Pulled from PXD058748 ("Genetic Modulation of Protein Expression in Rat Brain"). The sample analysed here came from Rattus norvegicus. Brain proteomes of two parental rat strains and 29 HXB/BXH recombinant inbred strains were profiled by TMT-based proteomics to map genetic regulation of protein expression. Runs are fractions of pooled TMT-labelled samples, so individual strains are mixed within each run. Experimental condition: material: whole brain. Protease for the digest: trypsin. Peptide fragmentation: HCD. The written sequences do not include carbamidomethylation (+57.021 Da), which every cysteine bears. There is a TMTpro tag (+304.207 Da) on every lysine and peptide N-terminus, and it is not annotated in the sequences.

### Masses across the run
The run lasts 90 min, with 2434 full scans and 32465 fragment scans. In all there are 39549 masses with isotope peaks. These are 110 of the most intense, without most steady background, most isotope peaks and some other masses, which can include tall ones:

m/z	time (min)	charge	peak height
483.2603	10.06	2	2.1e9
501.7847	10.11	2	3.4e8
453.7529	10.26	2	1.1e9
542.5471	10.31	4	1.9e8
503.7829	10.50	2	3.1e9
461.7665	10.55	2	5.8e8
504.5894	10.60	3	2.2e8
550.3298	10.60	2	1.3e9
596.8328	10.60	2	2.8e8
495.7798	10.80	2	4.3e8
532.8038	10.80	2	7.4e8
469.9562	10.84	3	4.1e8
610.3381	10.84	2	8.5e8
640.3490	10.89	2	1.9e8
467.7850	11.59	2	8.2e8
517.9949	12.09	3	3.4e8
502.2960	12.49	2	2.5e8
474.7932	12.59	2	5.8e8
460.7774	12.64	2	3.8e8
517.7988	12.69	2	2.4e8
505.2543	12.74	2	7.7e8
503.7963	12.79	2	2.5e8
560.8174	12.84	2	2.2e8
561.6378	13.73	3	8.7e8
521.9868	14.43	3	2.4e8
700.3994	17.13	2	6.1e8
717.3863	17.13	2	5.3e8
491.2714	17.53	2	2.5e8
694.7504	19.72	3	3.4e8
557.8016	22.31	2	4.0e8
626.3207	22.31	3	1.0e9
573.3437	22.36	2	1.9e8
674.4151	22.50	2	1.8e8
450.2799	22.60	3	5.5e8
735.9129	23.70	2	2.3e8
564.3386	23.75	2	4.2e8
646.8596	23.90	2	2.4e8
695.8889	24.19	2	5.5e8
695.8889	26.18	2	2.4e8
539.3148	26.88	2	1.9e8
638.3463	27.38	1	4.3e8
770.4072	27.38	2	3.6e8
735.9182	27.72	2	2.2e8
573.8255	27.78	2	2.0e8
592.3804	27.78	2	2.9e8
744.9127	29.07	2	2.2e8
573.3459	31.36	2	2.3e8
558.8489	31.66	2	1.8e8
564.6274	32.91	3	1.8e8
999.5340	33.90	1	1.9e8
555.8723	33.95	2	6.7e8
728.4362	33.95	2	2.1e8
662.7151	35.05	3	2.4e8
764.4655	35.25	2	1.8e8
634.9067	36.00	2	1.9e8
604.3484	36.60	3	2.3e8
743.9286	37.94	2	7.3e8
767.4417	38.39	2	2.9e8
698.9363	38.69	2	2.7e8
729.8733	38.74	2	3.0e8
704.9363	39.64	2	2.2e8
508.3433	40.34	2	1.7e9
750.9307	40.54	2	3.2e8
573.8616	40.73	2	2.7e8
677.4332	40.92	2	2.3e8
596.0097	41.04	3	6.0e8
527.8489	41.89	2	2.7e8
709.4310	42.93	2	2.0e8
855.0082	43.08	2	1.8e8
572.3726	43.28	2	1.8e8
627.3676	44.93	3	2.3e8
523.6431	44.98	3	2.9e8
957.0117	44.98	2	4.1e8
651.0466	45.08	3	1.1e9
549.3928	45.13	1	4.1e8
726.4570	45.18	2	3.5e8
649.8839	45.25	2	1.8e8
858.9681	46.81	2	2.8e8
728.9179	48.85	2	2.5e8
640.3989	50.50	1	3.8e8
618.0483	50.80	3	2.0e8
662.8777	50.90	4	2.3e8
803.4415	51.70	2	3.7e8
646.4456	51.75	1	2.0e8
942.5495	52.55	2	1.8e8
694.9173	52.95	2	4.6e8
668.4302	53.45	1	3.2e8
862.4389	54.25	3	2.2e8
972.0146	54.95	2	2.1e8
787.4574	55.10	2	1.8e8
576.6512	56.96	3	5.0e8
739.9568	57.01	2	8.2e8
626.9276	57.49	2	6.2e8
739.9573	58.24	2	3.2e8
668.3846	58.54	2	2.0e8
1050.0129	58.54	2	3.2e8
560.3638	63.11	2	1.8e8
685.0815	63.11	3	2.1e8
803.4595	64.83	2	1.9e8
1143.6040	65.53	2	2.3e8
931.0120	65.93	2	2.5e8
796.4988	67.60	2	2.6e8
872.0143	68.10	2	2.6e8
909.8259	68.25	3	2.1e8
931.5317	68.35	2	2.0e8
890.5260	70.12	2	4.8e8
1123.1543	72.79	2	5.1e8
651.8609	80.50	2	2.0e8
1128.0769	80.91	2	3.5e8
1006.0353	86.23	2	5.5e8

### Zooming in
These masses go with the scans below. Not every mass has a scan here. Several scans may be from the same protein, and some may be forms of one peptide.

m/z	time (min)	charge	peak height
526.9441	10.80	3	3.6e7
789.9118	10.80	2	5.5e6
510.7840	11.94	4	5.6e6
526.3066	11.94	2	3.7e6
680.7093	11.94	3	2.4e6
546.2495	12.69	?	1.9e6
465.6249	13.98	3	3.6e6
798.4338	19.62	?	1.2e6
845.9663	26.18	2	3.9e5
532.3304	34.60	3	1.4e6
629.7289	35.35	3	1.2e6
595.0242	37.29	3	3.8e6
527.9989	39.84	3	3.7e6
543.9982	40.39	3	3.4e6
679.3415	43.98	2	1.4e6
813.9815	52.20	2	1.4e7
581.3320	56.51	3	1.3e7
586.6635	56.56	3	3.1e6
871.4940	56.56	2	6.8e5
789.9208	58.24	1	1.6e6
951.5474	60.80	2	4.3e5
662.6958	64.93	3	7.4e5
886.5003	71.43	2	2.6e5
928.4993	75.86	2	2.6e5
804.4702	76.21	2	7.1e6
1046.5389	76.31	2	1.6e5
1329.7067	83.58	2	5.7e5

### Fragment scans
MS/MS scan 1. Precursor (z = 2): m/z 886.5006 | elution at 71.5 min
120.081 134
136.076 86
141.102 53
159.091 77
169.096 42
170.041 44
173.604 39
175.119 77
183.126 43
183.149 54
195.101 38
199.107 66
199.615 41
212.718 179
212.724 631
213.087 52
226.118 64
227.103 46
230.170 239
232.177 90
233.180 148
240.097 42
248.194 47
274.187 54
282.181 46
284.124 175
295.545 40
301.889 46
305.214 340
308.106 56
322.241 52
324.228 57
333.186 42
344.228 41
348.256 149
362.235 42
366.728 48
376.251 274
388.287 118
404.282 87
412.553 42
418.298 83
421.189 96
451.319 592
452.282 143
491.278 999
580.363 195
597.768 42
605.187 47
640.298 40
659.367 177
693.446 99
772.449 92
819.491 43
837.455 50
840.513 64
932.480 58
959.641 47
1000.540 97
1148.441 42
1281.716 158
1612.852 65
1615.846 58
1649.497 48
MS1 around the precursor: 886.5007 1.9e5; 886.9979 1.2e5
Potential peptides: {"ADPALCFLEK": "99%"}
Source protein: Chromodomain-helicase-DNA-binding protein 6 (Chd6, D3ZA12) (or a close relative)
Peaks accounted for: {"immonium F": 120.081, "int(PA-CO)": 141.102, "int(PA)": 169.096, "int(DP)": 213.087, "int(PAL)": 282.181, "int(DPA)": 284.124, "cleaved tag": 305.214, "int(CF)": 308.106, "a1+": 348.256, "b1+": 376.251, "int(LCF)": 421.189, "y1+": 451.319, "b2+": 491.278, "y2+": 580.363, "b4+": 659.367, "y3+": 693.446, "b5+": 772.449, "y4+": 840.513, "b6+": 932.480, "y5+": 1000.540, "y8+": 1281.716}

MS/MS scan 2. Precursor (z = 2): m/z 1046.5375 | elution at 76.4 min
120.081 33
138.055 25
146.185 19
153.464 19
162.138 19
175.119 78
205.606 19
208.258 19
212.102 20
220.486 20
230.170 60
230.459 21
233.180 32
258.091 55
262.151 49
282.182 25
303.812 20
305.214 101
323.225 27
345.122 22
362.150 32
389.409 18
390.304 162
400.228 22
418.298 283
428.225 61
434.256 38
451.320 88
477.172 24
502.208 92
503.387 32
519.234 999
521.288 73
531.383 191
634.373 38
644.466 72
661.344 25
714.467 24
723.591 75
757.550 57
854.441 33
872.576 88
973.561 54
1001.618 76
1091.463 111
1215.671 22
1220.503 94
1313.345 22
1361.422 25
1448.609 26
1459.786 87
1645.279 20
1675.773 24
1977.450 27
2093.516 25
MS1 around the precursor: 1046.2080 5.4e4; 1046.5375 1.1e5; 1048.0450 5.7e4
Potential peptides: {"ILLLDEPTAGMDPCSR": "95%"}
Source protein: Cholesterol transporter ABCA5 (Abca5, Q8CF82)
Peaks accounted for: {"y1+": 175.119, "int(PC)": 258.091, "y2+": 262.151, "cleaved tag": 305.214, "int(PCS)": 345.122, "a1+": 390.304, "b1+": 418.298, "y4-NH3+": 502.208, "a2+": 503.387, "y4+": 519.234, "b2+": 531.383, "b3+": 644.466, "b4+": 757.550, "b5+": 872.576, "b6+": 1001.618, "y10+": 1091.463, "y11+": 1220.503, "y13+": 1448.609}

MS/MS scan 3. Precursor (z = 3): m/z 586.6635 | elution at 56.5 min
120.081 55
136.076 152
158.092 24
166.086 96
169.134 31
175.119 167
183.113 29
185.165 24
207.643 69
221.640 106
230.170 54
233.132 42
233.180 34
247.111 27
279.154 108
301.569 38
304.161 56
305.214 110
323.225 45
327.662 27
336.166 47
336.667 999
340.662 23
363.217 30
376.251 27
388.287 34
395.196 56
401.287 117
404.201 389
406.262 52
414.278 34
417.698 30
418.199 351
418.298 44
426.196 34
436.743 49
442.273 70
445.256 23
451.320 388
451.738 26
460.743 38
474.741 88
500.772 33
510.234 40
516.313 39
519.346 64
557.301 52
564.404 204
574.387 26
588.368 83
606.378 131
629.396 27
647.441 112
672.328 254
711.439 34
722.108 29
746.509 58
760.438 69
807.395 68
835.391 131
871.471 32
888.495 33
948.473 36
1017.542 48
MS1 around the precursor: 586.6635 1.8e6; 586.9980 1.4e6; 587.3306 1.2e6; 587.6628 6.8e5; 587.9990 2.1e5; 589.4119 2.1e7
Potential peptides: {"HDDYLVM(+15.99)LK": "99%"}
Source protein: RNA transcription, translation and transport factor protein (Rtraf, Q6QI16)
Peaks accounted for: {"immonium Y": 136.076, "b1++": 221.640, "int(VM(+15.99))": 247.111, "b2++": 279.154, "cleaved tag": 305.214, "b3-H2O++": 327.662, "b3++": 336.667, "a1+": 414.278, "b4++": 418.199, "b1+": 442.273, "y1+": 451.320, "b5++": 474.741, "b2+": 557.301, "y2+": 564.404, "y3-CH4SO+": 647.441, "b3+": 672.328, "y3+": 711.439, "y4-CH4SO+": 746.509, "a4+": 807.395, "b4+": 835.391, "b5+": 948.473}

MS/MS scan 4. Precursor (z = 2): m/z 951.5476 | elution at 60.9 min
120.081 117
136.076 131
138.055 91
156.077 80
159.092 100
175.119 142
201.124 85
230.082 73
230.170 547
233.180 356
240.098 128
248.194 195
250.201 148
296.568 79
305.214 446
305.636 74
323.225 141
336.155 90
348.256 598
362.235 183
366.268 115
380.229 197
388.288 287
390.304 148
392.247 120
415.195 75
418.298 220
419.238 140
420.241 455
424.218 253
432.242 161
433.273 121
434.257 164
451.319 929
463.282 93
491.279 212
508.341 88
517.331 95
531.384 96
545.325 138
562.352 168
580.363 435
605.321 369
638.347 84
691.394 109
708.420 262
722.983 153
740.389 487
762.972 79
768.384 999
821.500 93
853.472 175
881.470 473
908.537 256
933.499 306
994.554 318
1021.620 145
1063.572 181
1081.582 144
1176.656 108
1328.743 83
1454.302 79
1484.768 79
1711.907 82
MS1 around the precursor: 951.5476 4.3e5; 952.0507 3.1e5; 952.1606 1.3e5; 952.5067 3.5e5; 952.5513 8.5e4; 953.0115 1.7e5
Potential peptides: {"GENYILSLQEK": "99%"}
Source protein: Intraflagellar transport protein 140 homolog (Ift140, F1LY69)
Peaks accounted for: {"immonium Y": 136.076, "int(LS)": 201.124, "cleaved tag": 305.214, "b1+": 362.235, "y1+": 451.319, "a2+": 463.282, "b2+": 491.279, "y2-H2O+": 562.352, "y2+": 580.363, "b3+": 605.321, "y3-NH3+": 691.394, "y3+": 708.420, "a4+": 740.389, "b4+": 768.384, "y4+": 821.500, "a5+": 853.472, "b5+": 881.470, "y5+": 908.537, "b6+": 994.554, "y6+": 1021.620, "b7-H2O+": 1063.572, "b7+": 1081.582, "b8-H2O+": 1176.656}

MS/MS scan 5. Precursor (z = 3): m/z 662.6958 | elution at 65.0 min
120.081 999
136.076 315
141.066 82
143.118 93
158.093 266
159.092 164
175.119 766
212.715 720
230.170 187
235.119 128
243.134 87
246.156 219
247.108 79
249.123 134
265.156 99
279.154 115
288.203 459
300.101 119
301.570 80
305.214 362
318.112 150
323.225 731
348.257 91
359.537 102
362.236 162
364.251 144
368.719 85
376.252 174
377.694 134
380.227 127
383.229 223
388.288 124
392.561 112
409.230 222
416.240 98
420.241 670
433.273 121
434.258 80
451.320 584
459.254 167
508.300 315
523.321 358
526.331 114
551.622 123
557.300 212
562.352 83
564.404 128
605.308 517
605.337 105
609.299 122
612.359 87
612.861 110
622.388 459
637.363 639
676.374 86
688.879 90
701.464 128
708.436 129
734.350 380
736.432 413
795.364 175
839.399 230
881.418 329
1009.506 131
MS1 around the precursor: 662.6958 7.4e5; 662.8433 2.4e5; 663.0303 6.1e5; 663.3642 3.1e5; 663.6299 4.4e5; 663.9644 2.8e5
Potential peptides: {"GFQVLQGISEDVPHR": "99%"}
Source protein: Integrator complex subunit 6 (Ints6, A0A8I6AP01)
Peaks accounted for: {"immonium F": 120.081, "y1-NH3+": 158.093, "y1+": 175.119, "cleaved tag": 305.214, "b1+": 362.236, "y3+": 409.230, "y4+": 508.300, "b3+": 637.363, "a4+": 708.436, "b4+": 736.432, "y7+": 839.399, "y9+": 1009.506}

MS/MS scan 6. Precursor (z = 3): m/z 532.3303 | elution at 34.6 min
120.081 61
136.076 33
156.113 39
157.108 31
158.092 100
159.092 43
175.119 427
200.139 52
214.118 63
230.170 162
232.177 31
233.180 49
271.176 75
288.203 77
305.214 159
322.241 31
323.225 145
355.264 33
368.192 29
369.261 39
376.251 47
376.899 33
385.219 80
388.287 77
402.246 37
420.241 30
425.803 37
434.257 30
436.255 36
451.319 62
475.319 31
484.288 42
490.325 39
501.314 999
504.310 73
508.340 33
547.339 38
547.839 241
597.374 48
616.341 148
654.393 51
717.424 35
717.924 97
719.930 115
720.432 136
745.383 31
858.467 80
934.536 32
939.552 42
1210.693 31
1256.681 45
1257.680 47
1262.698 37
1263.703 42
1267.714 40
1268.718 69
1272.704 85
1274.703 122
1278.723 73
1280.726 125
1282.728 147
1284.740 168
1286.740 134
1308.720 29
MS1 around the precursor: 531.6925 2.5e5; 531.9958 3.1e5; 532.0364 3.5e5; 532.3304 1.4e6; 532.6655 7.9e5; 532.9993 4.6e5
Potential peptides: {"KLEDVNIR": "99%"}
Source protein: Tumor protein D52 (Tpd52, A0A8I6A6K8)
Peaks accounted for: {"y1-H2O+": 157.108, "y1-NH3+": 158.092, "y1+": 175.119, "int(VN)": 214.118, "y2-NH3+": 271.176, "y2+": 288.203, "cleaved tag": 305.214, "b1++": 369.261, "y3-NH3+": 385.219, "y3+": 402.246, "b2++": 425.803, "y4-NH3+": 484.288, "b3++": 490.325, "y4+": 501.314, "b4++": 547.839, "b5++": 597.374, "y5+": 616.341, "b6++": 654.393, "y6+": 745.383, "y7+": 858.467}

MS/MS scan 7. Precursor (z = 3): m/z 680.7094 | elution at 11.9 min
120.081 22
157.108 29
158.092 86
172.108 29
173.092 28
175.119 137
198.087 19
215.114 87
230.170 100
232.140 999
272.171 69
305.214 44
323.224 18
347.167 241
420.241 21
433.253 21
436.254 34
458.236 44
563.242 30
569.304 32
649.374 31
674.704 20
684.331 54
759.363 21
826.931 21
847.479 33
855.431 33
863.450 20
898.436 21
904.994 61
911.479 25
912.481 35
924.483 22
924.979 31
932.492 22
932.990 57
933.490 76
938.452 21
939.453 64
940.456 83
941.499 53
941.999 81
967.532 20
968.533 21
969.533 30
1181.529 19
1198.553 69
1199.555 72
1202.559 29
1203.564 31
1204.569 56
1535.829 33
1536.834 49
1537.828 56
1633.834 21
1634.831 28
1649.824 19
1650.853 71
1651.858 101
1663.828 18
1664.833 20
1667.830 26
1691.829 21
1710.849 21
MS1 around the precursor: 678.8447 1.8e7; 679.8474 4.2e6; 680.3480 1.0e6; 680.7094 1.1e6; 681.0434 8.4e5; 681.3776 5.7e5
Potential peptides: {"MKQEPVRTDDGR": "99%"}
Source protein: Rho-related GTP-binding protein RhoB (Rhob, P62747)
Peaks accounted for: {"y1-H2O+": 157.108, "y1-NH3+": 158.092, "y1+": 175.119, "y2-NH3+": 215.114, "y2+": 232.140, "cleaved tag": 305.214, "y3+": 347.167, "b1+": 436.254, "y8++": 458.236, "y5+": 563.242, "int(PVRTD)": 569.304, "prec-H2O+++": 674.704, "int(PVRTDD)": 684.331, "b9++": 847.479, "y8-NH3+": 898.436, "b10++": 904.994}

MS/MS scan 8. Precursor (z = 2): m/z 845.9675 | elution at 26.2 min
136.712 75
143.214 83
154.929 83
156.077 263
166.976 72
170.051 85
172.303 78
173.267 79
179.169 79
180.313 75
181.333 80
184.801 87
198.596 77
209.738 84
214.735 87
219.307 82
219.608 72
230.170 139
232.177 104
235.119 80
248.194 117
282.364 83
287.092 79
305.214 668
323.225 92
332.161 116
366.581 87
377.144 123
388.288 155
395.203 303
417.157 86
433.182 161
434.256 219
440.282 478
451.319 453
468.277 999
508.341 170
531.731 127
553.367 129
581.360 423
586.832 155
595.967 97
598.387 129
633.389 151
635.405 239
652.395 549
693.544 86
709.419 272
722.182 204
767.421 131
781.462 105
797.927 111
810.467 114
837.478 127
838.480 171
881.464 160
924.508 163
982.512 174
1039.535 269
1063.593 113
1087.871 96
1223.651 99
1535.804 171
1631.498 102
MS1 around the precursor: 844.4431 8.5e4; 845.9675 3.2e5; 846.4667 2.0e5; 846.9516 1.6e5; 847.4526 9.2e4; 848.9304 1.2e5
Potential peptides: {"YLQTNDGSGK": "99%"}
Source protein: Echinoderm microtubule-associated protein-like 5 (Eml5, Q6ED65)
Peaks accounted for: {"cleaved tag": 305.214, "a1+": 440.282, "y1+": 451.319, "b1+": 468.277, "y2+": 508.341, "a2+": 553.367, "b2+": 581.360, "y4+": 652.395, "b3+": 709.419, "y5+": 767.421, "b4+": 810.467, "y6+": 881.464, "b5+": 924.508, "y7+": 982.512, "b6+": 1039.535, "y9+": 1223.651}

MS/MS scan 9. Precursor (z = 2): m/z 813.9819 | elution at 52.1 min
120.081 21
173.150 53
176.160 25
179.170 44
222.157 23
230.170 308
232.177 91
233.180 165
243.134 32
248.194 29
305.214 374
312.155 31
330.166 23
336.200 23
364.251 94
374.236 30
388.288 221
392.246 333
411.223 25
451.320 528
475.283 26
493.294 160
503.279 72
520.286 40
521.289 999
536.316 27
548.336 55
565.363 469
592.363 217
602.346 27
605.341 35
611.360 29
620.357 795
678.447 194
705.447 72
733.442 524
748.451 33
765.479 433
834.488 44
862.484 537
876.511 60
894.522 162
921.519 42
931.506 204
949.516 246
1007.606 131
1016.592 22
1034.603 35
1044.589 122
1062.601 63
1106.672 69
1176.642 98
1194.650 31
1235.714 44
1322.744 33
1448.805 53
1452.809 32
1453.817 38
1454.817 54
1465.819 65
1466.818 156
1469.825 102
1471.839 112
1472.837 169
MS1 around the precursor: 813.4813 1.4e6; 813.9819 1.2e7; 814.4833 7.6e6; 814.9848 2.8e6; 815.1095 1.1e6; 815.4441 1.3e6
Potential peptides: {"SEVLESLNK": "99%"}
Source protein: Alpha-1-macroglobulin (A1m, Q63041)
Peaks accounted for: {"int(LE)": 243.134, "cleaved tag": 305.214, "int(LES-H2O)": 312.155, "int(LES)": 330.166, "a1+": 364.251, "y4-H2O++": 374.236, "b1+": 392.246, "y1+": 451.320, "a2+": 493.294, "b2-H2O+": 503.279, "b2+": 521.289, "y2-NH3+": 548.336, "y2+": 565.363, "a3+": 592.363, "b3-H2O+": 602.346, "b3+": 620.357, "y3+": 678.447, "a4+": 705.447, "b4+": 733.442, "y4-NH3+": 748.451, "y4+": 765.479, "a5+": 834.488, "b5+": 862.484, "y5-H2O+": 876.511, "y5+": 894.522, "a6+": 921.519, "b6-H2O+": 931.506, "b6+": 949.516, "y6+": 1007.606, "a7+": 1034.603, "b7-H2O+": 1044.589, "b7+": 1062.601, "y7+": 1106.672, "b8+": 1176.642, "y8+": 1235.714}

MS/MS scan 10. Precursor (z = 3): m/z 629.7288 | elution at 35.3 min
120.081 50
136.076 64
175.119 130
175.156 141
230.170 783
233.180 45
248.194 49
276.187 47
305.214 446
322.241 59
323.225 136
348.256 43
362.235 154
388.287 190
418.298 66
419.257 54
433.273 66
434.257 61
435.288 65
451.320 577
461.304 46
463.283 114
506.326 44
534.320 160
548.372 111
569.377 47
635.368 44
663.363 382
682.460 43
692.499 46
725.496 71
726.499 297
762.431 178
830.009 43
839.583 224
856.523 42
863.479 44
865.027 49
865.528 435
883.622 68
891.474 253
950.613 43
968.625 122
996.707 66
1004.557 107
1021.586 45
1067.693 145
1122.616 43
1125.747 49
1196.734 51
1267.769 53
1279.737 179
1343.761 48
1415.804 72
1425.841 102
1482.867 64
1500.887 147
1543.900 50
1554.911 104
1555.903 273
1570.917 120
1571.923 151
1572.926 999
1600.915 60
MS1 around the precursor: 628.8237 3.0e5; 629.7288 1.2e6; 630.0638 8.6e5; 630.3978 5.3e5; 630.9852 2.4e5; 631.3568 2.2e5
Potential peptides: {"LTNEELKK": "80%"}
Source protein: a variant or close relative of ubiquitinyl hydrolase 1 (Usp9x, A0A0G2K2C7), if the peptide is right
Peaks accounted for: {"cleaved tag": 305.214, "b1+": 418.298, "y1+": 451.320, "b4+": 762.431, "a5+": 863.479, "y2+": 883.622, "b5+": 891.474, "y3+": 996.707, "b6+": 1004.557, "y4+": 1125.747}

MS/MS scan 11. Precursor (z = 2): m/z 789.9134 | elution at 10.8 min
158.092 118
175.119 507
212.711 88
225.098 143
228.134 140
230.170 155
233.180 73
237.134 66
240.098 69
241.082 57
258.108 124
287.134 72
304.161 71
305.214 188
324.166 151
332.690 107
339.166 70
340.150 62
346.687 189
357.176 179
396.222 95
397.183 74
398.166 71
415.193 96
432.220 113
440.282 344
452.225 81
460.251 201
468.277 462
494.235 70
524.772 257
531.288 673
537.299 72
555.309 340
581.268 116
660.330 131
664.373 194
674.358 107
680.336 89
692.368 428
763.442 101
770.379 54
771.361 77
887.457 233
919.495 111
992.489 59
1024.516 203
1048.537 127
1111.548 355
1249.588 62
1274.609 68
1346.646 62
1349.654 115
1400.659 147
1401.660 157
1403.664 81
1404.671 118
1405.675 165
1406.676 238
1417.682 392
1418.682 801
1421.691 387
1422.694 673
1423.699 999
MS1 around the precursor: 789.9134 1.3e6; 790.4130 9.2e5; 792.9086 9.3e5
Potential peptides: {"YSHVQEVQER": "99%"}
Source protein: ubiquitinyl hydrolase 1 (Usp9x, A0A0G2K2C7)
Peaks accounted for: {"y1-NH3+": 158.092, "y1+": 175.119, "int(SH)": 225.098, "int(VQ)": 228.134, "int(HV)": 237.134, "int(QE-H2O)": 240.098, "int(QE)": 258.108, "y2-NH3+": 287.134, "y2+": 304.161, "cleaved tag": 305.214, "int(SHV)": 324.166, "int(VQE-H2O)": 339.166, "int(VQE)": 357.176, "y3-NH3+": 415.193, "y3+": 432.220, "a1+": 440.282, "int(SHVQ)": 452.225, "b5++": 460.251, "b1+": 468.277, "int(HVQE)": 494.235, "b6++": 524.772, "y4+": 531.288, "b2-H2O+": 537.299, "b2+": 555.309, "y5+": 660.330, "a3+": 664.373, "b3-H2O+": 674.358, "b3+": 692.368, "y6-H2O+": 770.379, "y6-NH3+": 771.361, "y7+": 887.457, "b5+": 919.495, "y8+": 1024.516, "b6+": 1048.537, "y9+": 1111.548}

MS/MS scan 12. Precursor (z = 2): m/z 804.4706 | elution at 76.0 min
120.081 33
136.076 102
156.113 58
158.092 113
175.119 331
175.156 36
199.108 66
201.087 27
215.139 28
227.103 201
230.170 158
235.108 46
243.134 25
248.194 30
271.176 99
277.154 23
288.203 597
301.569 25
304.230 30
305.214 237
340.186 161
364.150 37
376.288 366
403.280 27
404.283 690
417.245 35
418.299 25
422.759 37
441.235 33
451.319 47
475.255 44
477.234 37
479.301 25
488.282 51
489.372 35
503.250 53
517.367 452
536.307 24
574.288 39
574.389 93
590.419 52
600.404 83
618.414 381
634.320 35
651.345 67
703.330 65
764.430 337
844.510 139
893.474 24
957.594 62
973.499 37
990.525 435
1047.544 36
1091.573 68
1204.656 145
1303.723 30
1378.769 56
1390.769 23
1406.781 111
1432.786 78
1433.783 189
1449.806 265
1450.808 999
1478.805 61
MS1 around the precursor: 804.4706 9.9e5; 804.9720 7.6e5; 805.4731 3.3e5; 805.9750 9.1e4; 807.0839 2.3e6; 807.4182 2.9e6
Potential peptides: {"VLTPELYAELR": "99%"}
Source protein: Creatine kinase B-type (Ckb, P07335)
Peaks accounted for: {"immonium Y": 136.076, "y1-NH3+": 158.092, "y1+": 175.119, "int(TP)": 199.108, "int(AE)": 201.087, "int(LT)": 215.139, "int(PE)": 227.103, "int(YA)": 235.108, "int(EL)": 243.134, "y2-NH3+": 271.176, "int(LY)": 277.154, "y2+": 288.203, "cleaved tag": 305.214, "int(PEL)": 340.186, "int(YAE)": 364.150, "a1+": 376.288, "b1+": 404.283, "y3+": 417.245, "int(LTPE)": 441.235, "int(ELYA)": 477.234, "y4+": 488.282, "a2+": 489.372, "int(PELY)": 503.250, "b2+": 517.367, "int(PELYA)": 574.288, "a3+": 590.419, "b3-H2O+": 600.404, "b3+": 618.414, "y5-NH3+": 634.320, "y5+": 651.345, "int(PELYAE)": 703.330, "y6+": 764.430, "b5+": 844.510, "y7+": 893.474, "b6+": 957.594, "y8-NH3+": 973.499, "y8+": 990.525, "y9+": 1091.573, "y10+": 1204.656}

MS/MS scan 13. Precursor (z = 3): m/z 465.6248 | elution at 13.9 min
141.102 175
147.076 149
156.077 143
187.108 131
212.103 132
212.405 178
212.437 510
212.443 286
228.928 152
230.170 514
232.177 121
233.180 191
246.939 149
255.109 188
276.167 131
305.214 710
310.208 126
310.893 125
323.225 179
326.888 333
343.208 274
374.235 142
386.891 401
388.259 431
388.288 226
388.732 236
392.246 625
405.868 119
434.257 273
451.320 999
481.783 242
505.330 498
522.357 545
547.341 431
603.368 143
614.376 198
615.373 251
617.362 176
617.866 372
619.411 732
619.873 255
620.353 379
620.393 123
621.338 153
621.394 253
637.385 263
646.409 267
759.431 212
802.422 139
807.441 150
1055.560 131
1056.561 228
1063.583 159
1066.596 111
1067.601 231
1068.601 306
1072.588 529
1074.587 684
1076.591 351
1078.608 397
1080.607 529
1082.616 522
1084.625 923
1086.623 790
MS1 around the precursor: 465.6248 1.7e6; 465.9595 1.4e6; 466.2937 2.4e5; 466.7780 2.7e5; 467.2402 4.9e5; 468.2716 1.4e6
Potential peptides: {"SLDRPAK": "98%"}
Source protein: Ecotropic viral integration site 5-like (Evi5l, A0A0G2K1A4)
Peaks accounted for: {"cleaved tag": 305.214, "y3++": 310.208, "y4++": 388.259, "b4++": 388.732, "b1+": 392.246, "y1+": 451.320, "b2+": 505.330, "y2+": 522.357, "y3+": 619.411, "b3+": 620.353, "b4-NH3+": 759.431}

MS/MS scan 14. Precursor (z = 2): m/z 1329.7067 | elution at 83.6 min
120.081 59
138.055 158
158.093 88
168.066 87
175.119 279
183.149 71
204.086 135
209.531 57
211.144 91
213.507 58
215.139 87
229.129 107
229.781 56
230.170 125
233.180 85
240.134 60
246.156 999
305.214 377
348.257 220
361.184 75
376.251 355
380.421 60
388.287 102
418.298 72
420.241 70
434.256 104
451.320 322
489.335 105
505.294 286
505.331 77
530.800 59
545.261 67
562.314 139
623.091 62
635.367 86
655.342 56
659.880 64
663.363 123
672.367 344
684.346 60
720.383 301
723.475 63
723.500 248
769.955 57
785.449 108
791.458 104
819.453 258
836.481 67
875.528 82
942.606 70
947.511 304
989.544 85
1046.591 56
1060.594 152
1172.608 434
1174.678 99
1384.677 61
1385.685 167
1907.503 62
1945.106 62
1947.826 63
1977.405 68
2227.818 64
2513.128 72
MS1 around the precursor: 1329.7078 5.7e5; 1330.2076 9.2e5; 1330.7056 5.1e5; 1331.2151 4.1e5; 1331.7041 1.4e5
Potential peptides: {"AEGTGVQLLTPDSWNIPLTDAR": "99%"}
Source protein: Sine oculis-binding protein homolog (Sobp, A7XYI6)
Peaks accounted for: {"y1-NH3+": 158.093, "y1+": 175.119, "int(IP-CO)": 183.149, "int(IP)": 211.144, "int(LT)": 215.139, "y2-NH3+": 229.129, "y2+": 246.156, "cleaved tag": 305.214, "a1+": 348.257, "y3+": 361.184, "b1+": 376.251, "b2+": 505.294, "b3+": 562.314, "a4+": 635.367, "y6-NH3+": 655.342, "b4+": 663.363, "y6+": 672.367, "b5+": 720.383, "y7+": 785.449, "a6+": 791.458, "b6+": 819.453, "b7+": 947.511, "b8+": 1060.594, "y10+": 1172.608, "y12+": 1384.677}

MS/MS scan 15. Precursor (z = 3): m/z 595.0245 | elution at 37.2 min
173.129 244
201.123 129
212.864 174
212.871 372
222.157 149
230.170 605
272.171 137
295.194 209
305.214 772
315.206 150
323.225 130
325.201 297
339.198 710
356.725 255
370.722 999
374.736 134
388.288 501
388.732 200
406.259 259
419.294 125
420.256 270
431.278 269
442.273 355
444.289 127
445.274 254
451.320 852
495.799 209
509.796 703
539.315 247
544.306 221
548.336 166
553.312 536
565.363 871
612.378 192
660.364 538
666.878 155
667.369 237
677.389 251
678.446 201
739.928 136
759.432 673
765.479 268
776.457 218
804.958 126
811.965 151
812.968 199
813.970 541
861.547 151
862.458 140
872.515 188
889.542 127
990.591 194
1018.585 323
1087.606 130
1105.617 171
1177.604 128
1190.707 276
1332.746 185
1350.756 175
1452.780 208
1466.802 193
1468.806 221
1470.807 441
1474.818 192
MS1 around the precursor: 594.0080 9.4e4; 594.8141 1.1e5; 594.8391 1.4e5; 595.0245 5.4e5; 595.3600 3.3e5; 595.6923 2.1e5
Relative to scan 9, the neutral mass is about 156.10 Da heavier. The peaks in common include scan 9's y1+, y2+, y3+ and y4+. Moved by the same mass: that scan's b2+ to 677.389 (b3+ here), b3+ to 776.457 (b4+ here), b4+ to 889.542 (b5+ here), b5+ to 1018.585 (b6+ here), b6+ to 1105.617 (b7+ here).
Potential peptides: {"RSEVLESLNK": "99%"}
Source protein: Alpha-1-macroglobulin (A1m, Q63041)
Peaks accounted for: {"int(SL-CO)": 173.129, "int(SL)": 201.123, "cleaved tag": 305.214, "b3++": 339.198, "b4++": 388.732, "b5++": 445.274, "y1+": 451.320, "b6++": 509.796, "b7-H2O++": 544.306, "y2-NH3+": 548.336, "b7++": 553.312, "y2+": 565.363, "b3-NH3+": 660.364, "b9++": 666.878, "b3+": 677.389, "y3+": 678.446, "b4-NH3+": 759.432, "y4+": 765.479, "b4+": 776.457, "a5+": 861.547, "b5-NH3+": 872.515, "b5+": 889.542, "a6+": 990.591, "b6+": 1018.585, "b7-H2O+": 1087.606, "b7+": 1105.617, "b9+": 1332.746}

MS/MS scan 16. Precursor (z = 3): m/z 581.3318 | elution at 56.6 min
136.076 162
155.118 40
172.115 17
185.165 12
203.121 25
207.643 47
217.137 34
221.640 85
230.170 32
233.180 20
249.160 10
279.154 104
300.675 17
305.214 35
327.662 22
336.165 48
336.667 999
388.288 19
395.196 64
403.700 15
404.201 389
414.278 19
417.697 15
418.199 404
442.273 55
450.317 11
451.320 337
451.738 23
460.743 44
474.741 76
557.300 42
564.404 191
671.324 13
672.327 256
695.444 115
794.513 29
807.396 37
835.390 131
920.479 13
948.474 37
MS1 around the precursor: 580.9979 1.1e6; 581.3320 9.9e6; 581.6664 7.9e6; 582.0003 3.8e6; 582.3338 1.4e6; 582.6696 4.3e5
Compared with scan 3, this peptide measures about 16.00 Da lighter. Recurring here: that scan's b3+, b3++, b4+, b4++, b5+, b5++, y1+ and y2+. Shifted by that mass: that scan's y3+ to 695.444.
Potential peptides: {"HDDYLVMLK": "99%"}
Source protein: RNA transcription, translation and transport factor protein (Rtraf, Q6QI16)
Peaks accounted for: {"immonium Y": 136.076, "b1++": 221.640, "b2++": 279.154, "cleaved tag": 305.214, "b3-H2O++": 327.662, "b3++": 336.667, "a1+": 414.278, "b4++": 418.199, "b1+": 442.273, "y1+": 451.320, "b5++": 474.741, "b2+": 557.300, "y2+": 564.404, "b3+": 672.327, "y3+": 695.444, "y4+": 794.513, "a4+": 807.396, "b4+": 835.390, "a5+": 920.479, "b5+": 948.474}

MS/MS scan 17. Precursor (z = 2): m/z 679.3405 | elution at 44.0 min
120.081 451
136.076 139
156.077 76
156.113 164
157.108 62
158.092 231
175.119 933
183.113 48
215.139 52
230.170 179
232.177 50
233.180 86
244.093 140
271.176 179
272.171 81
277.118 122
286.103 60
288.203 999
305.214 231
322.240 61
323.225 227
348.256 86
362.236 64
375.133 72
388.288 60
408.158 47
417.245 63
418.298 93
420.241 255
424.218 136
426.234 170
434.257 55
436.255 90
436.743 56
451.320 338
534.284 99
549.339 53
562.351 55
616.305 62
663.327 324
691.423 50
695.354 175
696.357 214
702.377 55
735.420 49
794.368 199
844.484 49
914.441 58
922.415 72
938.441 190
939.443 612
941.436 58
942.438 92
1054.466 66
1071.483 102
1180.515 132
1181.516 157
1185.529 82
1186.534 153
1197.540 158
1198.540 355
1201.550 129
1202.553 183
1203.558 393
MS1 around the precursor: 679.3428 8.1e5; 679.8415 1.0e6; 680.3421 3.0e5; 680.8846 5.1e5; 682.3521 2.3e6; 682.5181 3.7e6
Potential peptides: {"DNEMFEIR": "99%"}
Source protein: Neuralized-like protein 4 (Neurl4, D4A198)
Peaks accounted for: {"immonium F": 120.081, "y1-H2O+": 157.108, "y1-NH3+": 158.092, "y1+": 175.119, "y2-NH3+": 271.176, "y2+": 288.203, "cleaved tag": 305.214, "int(NEM)": 375.133, "int(EMF)": 408.158, "y3+": 417.245, "b1+": 420.241, "b2+": 534.284, "b3+": 663.327, "y5+": 695.354, "b4+": 794.368, "y7+": 938.441, "b5+": 941.436}

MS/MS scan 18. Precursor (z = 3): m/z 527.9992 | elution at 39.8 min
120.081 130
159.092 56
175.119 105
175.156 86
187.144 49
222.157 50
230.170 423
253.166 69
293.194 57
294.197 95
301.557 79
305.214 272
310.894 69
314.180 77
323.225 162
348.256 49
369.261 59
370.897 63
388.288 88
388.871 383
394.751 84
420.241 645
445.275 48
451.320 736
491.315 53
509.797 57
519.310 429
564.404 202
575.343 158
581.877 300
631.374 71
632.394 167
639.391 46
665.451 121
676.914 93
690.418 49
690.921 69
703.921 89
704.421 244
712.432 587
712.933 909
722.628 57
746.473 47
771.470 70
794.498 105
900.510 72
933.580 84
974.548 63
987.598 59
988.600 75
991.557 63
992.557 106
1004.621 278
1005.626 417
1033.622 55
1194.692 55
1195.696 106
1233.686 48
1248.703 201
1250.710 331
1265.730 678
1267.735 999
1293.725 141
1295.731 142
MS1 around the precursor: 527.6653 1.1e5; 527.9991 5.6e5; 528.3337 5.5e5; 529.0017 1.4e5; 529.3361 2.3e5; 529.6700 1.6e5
Potential peptides: {"DVLRETIK": "98%"}
Source protein: Neuroligin-1 (Nlgn1, Q62765) (or a close relative)
Peaks accounted for: {"cleaved tag": 305.214, "int(VLR)": 369.261, "b4++": 394.751, "b1+": 420.241, "y1+": 451.320, "a2+": 491.315, "b6++": 509.797, "b2+": 519.310, "y2+": 564.404, "y7++": 581.877, "b3+": 632.394, "y3+": 665.451, "b4-NH3+": 771.470, "y4+": 794.498, "b5-NH3+": 900.510}

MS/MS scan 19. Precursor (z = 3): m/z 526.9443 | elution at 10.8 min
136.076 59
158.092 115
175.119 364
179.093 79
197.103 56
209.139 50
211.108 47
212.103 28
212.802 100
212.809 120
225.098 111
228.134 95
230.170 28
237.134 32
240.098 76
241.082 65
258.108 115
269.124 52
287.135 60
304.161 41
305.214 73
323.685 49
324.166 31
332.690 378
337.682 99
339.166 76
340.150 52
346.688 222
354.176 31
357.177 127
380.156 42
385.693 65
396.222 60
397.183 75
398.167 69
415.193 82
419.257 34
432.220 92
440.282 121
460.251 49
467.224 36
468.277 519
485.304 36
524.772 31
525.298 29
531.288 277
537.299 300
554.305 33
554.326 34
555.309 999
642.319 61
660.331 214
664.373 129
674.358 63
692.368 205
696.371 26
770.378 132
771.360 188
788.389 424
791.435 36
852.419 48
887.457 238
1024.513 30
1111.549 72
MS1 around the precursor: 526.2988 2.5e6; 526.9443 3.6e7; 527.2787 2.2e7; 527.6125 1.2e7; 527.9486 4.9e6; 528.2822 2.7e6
Same neutral mass as scan 11, in a different charge state and at about the same time. The peaks in common include scan 11's y1+, y2+, y3+, y4+, y5+, y7+, y8+ and y9+.
Potential peptides: {"YSHVQEVQER": "99%"}
Source protein: ubiquitinyl hydrolase 1 (Usp9x, A0A0G2K2C7)
Peaks accounted for: {"immonium Y": 136.076, "y1-NH3+": 158.092, "y1+": 175.119, "int(SH-CO)": 197.103, "int(HV-CO)": 209.139, "int(SH)": 225.098, "int(VQ)": 228.134, "int(HV)": 237.134, "int(QE-H2O)": 240.098, "int(QE)": 258.108, "y2-NH3+": 287.135, "y2+": 304.161, "cleaved tag": 305.214, "int(SHV)": 324.166, "b3-H2O++": 337.682, "int(VQE-H2O)": 339.166, "b3++": 346.688, "int(VQE)": 357.177, "y6-H2O++": 385.693, "b4++": 396.222, "y3-NH3+": 415.193, "y3+": 432.220, "a1+": 440.282, "b5++": 460.251, "b1+": 468.277, "b6++": 524.772, "y4+": 531.288, "b2-H2O+": 537.299, "b2+": 555.309, "y5-H2O+": 642.319, "y5+": 660.331, "a3+": 664.373, "b3-H2O+": 674.358, "b3+": 692.368, "y6-H2O+": 770.378, "y6-NH3+": 771.360, "y6+": 788.389, "b4+": 791.435, "y7+": 887.457, "y8+": 1024.513, "y9+": 1111.549}

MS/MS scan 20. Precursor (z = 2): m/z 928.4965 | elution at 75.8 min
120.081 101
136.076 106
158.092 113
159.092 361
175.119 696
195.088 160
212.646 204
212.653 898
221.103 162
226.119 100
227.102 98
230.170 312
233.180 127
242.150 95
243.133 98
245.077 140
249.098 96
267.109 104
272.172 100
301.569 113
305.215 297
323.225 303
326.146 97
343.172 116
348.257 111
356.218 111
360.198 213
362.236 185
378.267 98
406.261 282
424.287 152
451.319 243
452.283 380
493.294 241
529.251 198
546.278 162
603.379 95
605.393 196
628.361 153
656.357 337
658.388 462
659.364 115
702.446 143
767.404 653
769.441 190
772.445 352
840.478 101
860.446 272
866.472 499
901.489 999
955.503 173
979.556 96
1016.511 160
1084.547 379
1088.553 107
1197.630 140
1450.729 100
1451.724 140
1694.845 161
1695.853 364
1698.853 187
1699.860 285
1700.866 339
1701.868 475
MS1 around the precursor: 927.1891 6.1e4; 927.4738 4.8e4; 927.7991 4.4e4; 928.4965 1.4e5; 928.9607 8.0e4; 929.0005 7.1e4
Potential peptides: {"TSYLADEILWGQR": "99%"}
Source protein: ATP-sensitive inward rectifier potassium channel 11 (Kcnj11, P70673)
Peaks accounted for: {"immonium Y": 136.076, "y1-NH3+": 158.092, "immonium W": 159.092, "y1+": 175.119, "cleaved tag": 305.215, "y3-NH3+": 343.172, "int(EIL)": 356.218, "y3+": 360.198, "a1+": 378.267, "b1+": 406.261, "b2+": 493.294, "y4-NH3+": 529.251, "y4+": 546.278, "a3+": 628.361, "b3+": 656.357, "y5+": 659.364, "b4+": 769.441, "y6+": 772.445, "b5+": 840.478, "y7+": 901.489, "b6+": 955.503, "y8+": 1016.511, "b7+": 1084.547, "b8+": 1197.630, "y12+": 1450.729, "y12+ 13C": 1451.724}

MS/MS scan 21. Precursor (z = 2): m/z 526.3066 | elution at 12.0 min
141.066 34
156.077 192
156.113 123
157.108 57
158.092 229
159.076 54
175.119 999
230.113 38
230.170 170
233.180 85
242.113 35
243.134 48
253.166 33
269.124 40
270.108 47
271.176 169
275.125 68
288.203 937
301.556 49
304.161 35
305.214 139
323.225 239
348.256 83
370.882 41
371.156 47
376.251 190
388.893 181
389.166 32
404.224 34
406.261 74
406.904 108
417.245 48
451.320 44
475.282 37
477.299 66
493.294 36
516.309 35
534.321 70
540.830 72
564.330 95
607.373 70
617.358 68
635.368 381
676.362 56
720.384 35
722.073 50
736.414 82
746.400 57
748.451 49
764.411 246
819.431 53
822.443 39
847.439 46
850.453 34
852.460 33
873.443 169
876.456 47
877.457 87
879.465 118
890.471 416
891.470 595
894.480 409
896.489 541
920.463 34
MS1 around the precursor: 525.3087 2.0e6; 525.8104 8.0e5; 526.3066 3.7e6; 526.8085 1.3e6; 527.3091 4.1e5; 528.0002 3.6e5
Potential peptides: {"TATGELR": "55%"}
Source protein: Neuralized-like protein 4 (Neurl4, D4A198), if the peptide is right
Peaks accounted for: {"y1-H2O+": 157.108, "y1-NH3+": 158.092, "y1+": 175.119, "int(ATG)": 230.113, "y2-NH3+": 271.176, "y2+": 288.203, "cleaved tag": 305.214, "b1+": 406.261, "y3+": 417.245, "b2+": 477.299, "a4+": 607.373, "b4-H2O+": 617.358, "b4+": 635.368, "a5+": 736.414, "b5-H2O+": 746.400, "b5+": 764.411}

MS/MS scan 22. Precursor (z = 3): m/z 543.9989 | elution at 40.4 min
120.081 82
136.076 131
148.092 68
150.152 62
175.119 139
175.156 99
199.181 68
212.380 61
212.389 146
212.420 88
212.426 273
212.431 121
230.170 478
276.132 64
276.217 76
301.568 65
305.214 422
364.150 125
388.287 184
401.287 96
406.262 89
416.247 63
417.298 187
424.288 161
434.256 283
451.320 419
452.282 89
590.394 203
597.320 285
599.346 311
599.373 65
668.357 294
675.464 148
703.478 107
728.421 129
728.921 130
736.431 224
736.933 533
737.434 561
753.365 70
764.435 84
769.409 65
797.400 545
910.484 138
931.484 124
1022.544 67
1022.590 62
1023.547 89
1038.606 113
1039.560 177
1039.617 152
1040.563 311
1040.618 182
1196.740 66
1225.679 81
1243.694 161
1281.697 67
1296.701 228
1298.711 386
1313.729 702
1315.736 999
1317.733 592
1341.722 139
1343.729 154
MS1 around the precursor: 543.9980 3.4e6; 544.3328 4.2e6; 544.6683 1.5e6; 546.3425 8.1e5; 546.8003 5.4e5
Potential peptides: {"EYAEIIRK": "99%"}
Source protein: E2 ubiquitin-conjugating enzyme (Ube2r2, B2RZ96)
Peaks accounted for: {"immonium Y": 136.076, "cleaved tag": 305.214, "int(YAE)": 364.150, "a1+": 406.262, "y4++": 417.298, "b1+": 434.256, "y1+": 451.320, "y2-NH3+": 590.394, "b2+": 597.320, "b3+": 668.357, "y3-NH3+": 703.478, "a4+": 769.409, "b4+": 797.400, "b5+": 910.484, "y7+": 1196.740}

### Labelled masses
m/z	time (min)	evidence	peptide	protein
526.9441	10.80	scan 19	YSHVQEVQER	Usp9x
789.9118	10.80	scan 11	YSHVQEVQER	Usp9x
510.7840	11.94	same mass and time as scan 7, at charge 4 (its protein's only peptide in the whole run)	MKQEPVRTDDGR	Rhob (rests on one peptide)
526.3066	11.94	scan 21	TATGELR (uncertain)	Neurl4, if the peptide is right
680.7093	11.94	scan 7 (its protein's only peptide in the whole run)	MKQEPVRTDDGR	Rhob (rests on one peptide)
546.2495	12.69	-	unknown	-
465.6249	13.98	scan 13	SLDRPAK	Evi5l
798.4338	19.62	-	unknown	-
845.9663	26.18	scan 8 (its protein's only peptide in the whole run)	YLQTNDGSGK	Eml5 (rests on one peptide)
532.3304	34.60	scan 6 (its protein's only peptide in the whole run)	KLEDVNIR	Tpd52 (rests on one peptide)
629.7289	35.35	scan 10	LTNEELKK (uncertain)	a variant or close relative of Usp9x, if the peptide is right
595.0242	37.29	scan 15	RSEVLESLNK	A1m
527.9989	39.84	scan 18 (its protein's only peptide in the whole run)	DVLRETIK	Nlgn1 (or a close relative) (rests on one peptide)
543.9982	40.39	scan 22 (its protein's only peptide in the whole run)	EYAEIIRK	Ube2r2 (rests on one peptide)
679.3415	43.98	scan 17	DNEMFEIR	Neurl4
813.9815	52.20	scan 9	SEVLESLNK	A1m
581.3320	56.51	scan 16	HDDYLVMLK	Rtraf
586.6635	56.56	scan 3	HDDYLVM(+15.99)LK	Rtraf
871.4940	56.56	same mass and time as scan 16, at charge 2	HDDYLVMLK	Rtraf
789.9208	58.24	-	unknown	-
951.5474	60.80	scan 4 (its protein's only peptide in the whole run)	GENYILSLQEK	Ift140 (rests on one peptide)
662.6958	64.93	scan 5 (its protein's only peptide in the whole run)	GFQVLQGISEDVPHR	Ints6 (rests on one peptide)
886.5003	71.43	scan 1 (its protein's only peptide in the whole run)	ADPALCFLEK	Chd6 (or a close relative) (rests on one peptide)
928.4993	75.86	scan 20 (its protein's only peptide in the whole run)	TSYLADEILWGQR	Kcnj11 (rests on one peptide)
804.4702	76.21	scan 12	VLTPELYAELR	Ckb
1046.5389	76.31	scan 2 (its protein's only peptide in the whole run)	ILLLDEPTAGMDPCSR	Abca5 (rests on one peptide)
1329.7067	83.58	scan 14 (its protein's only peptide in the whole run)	AEGTGVQLLTPDSWNIPLTDAR	Sobp (rests on one peptide)

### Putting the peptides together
- Scans 9 and 15: 2 peptides of Alpha-1-macroglobulin (A1m, Q63041). These scans cover residues 1177-1186 of its 1500 residues.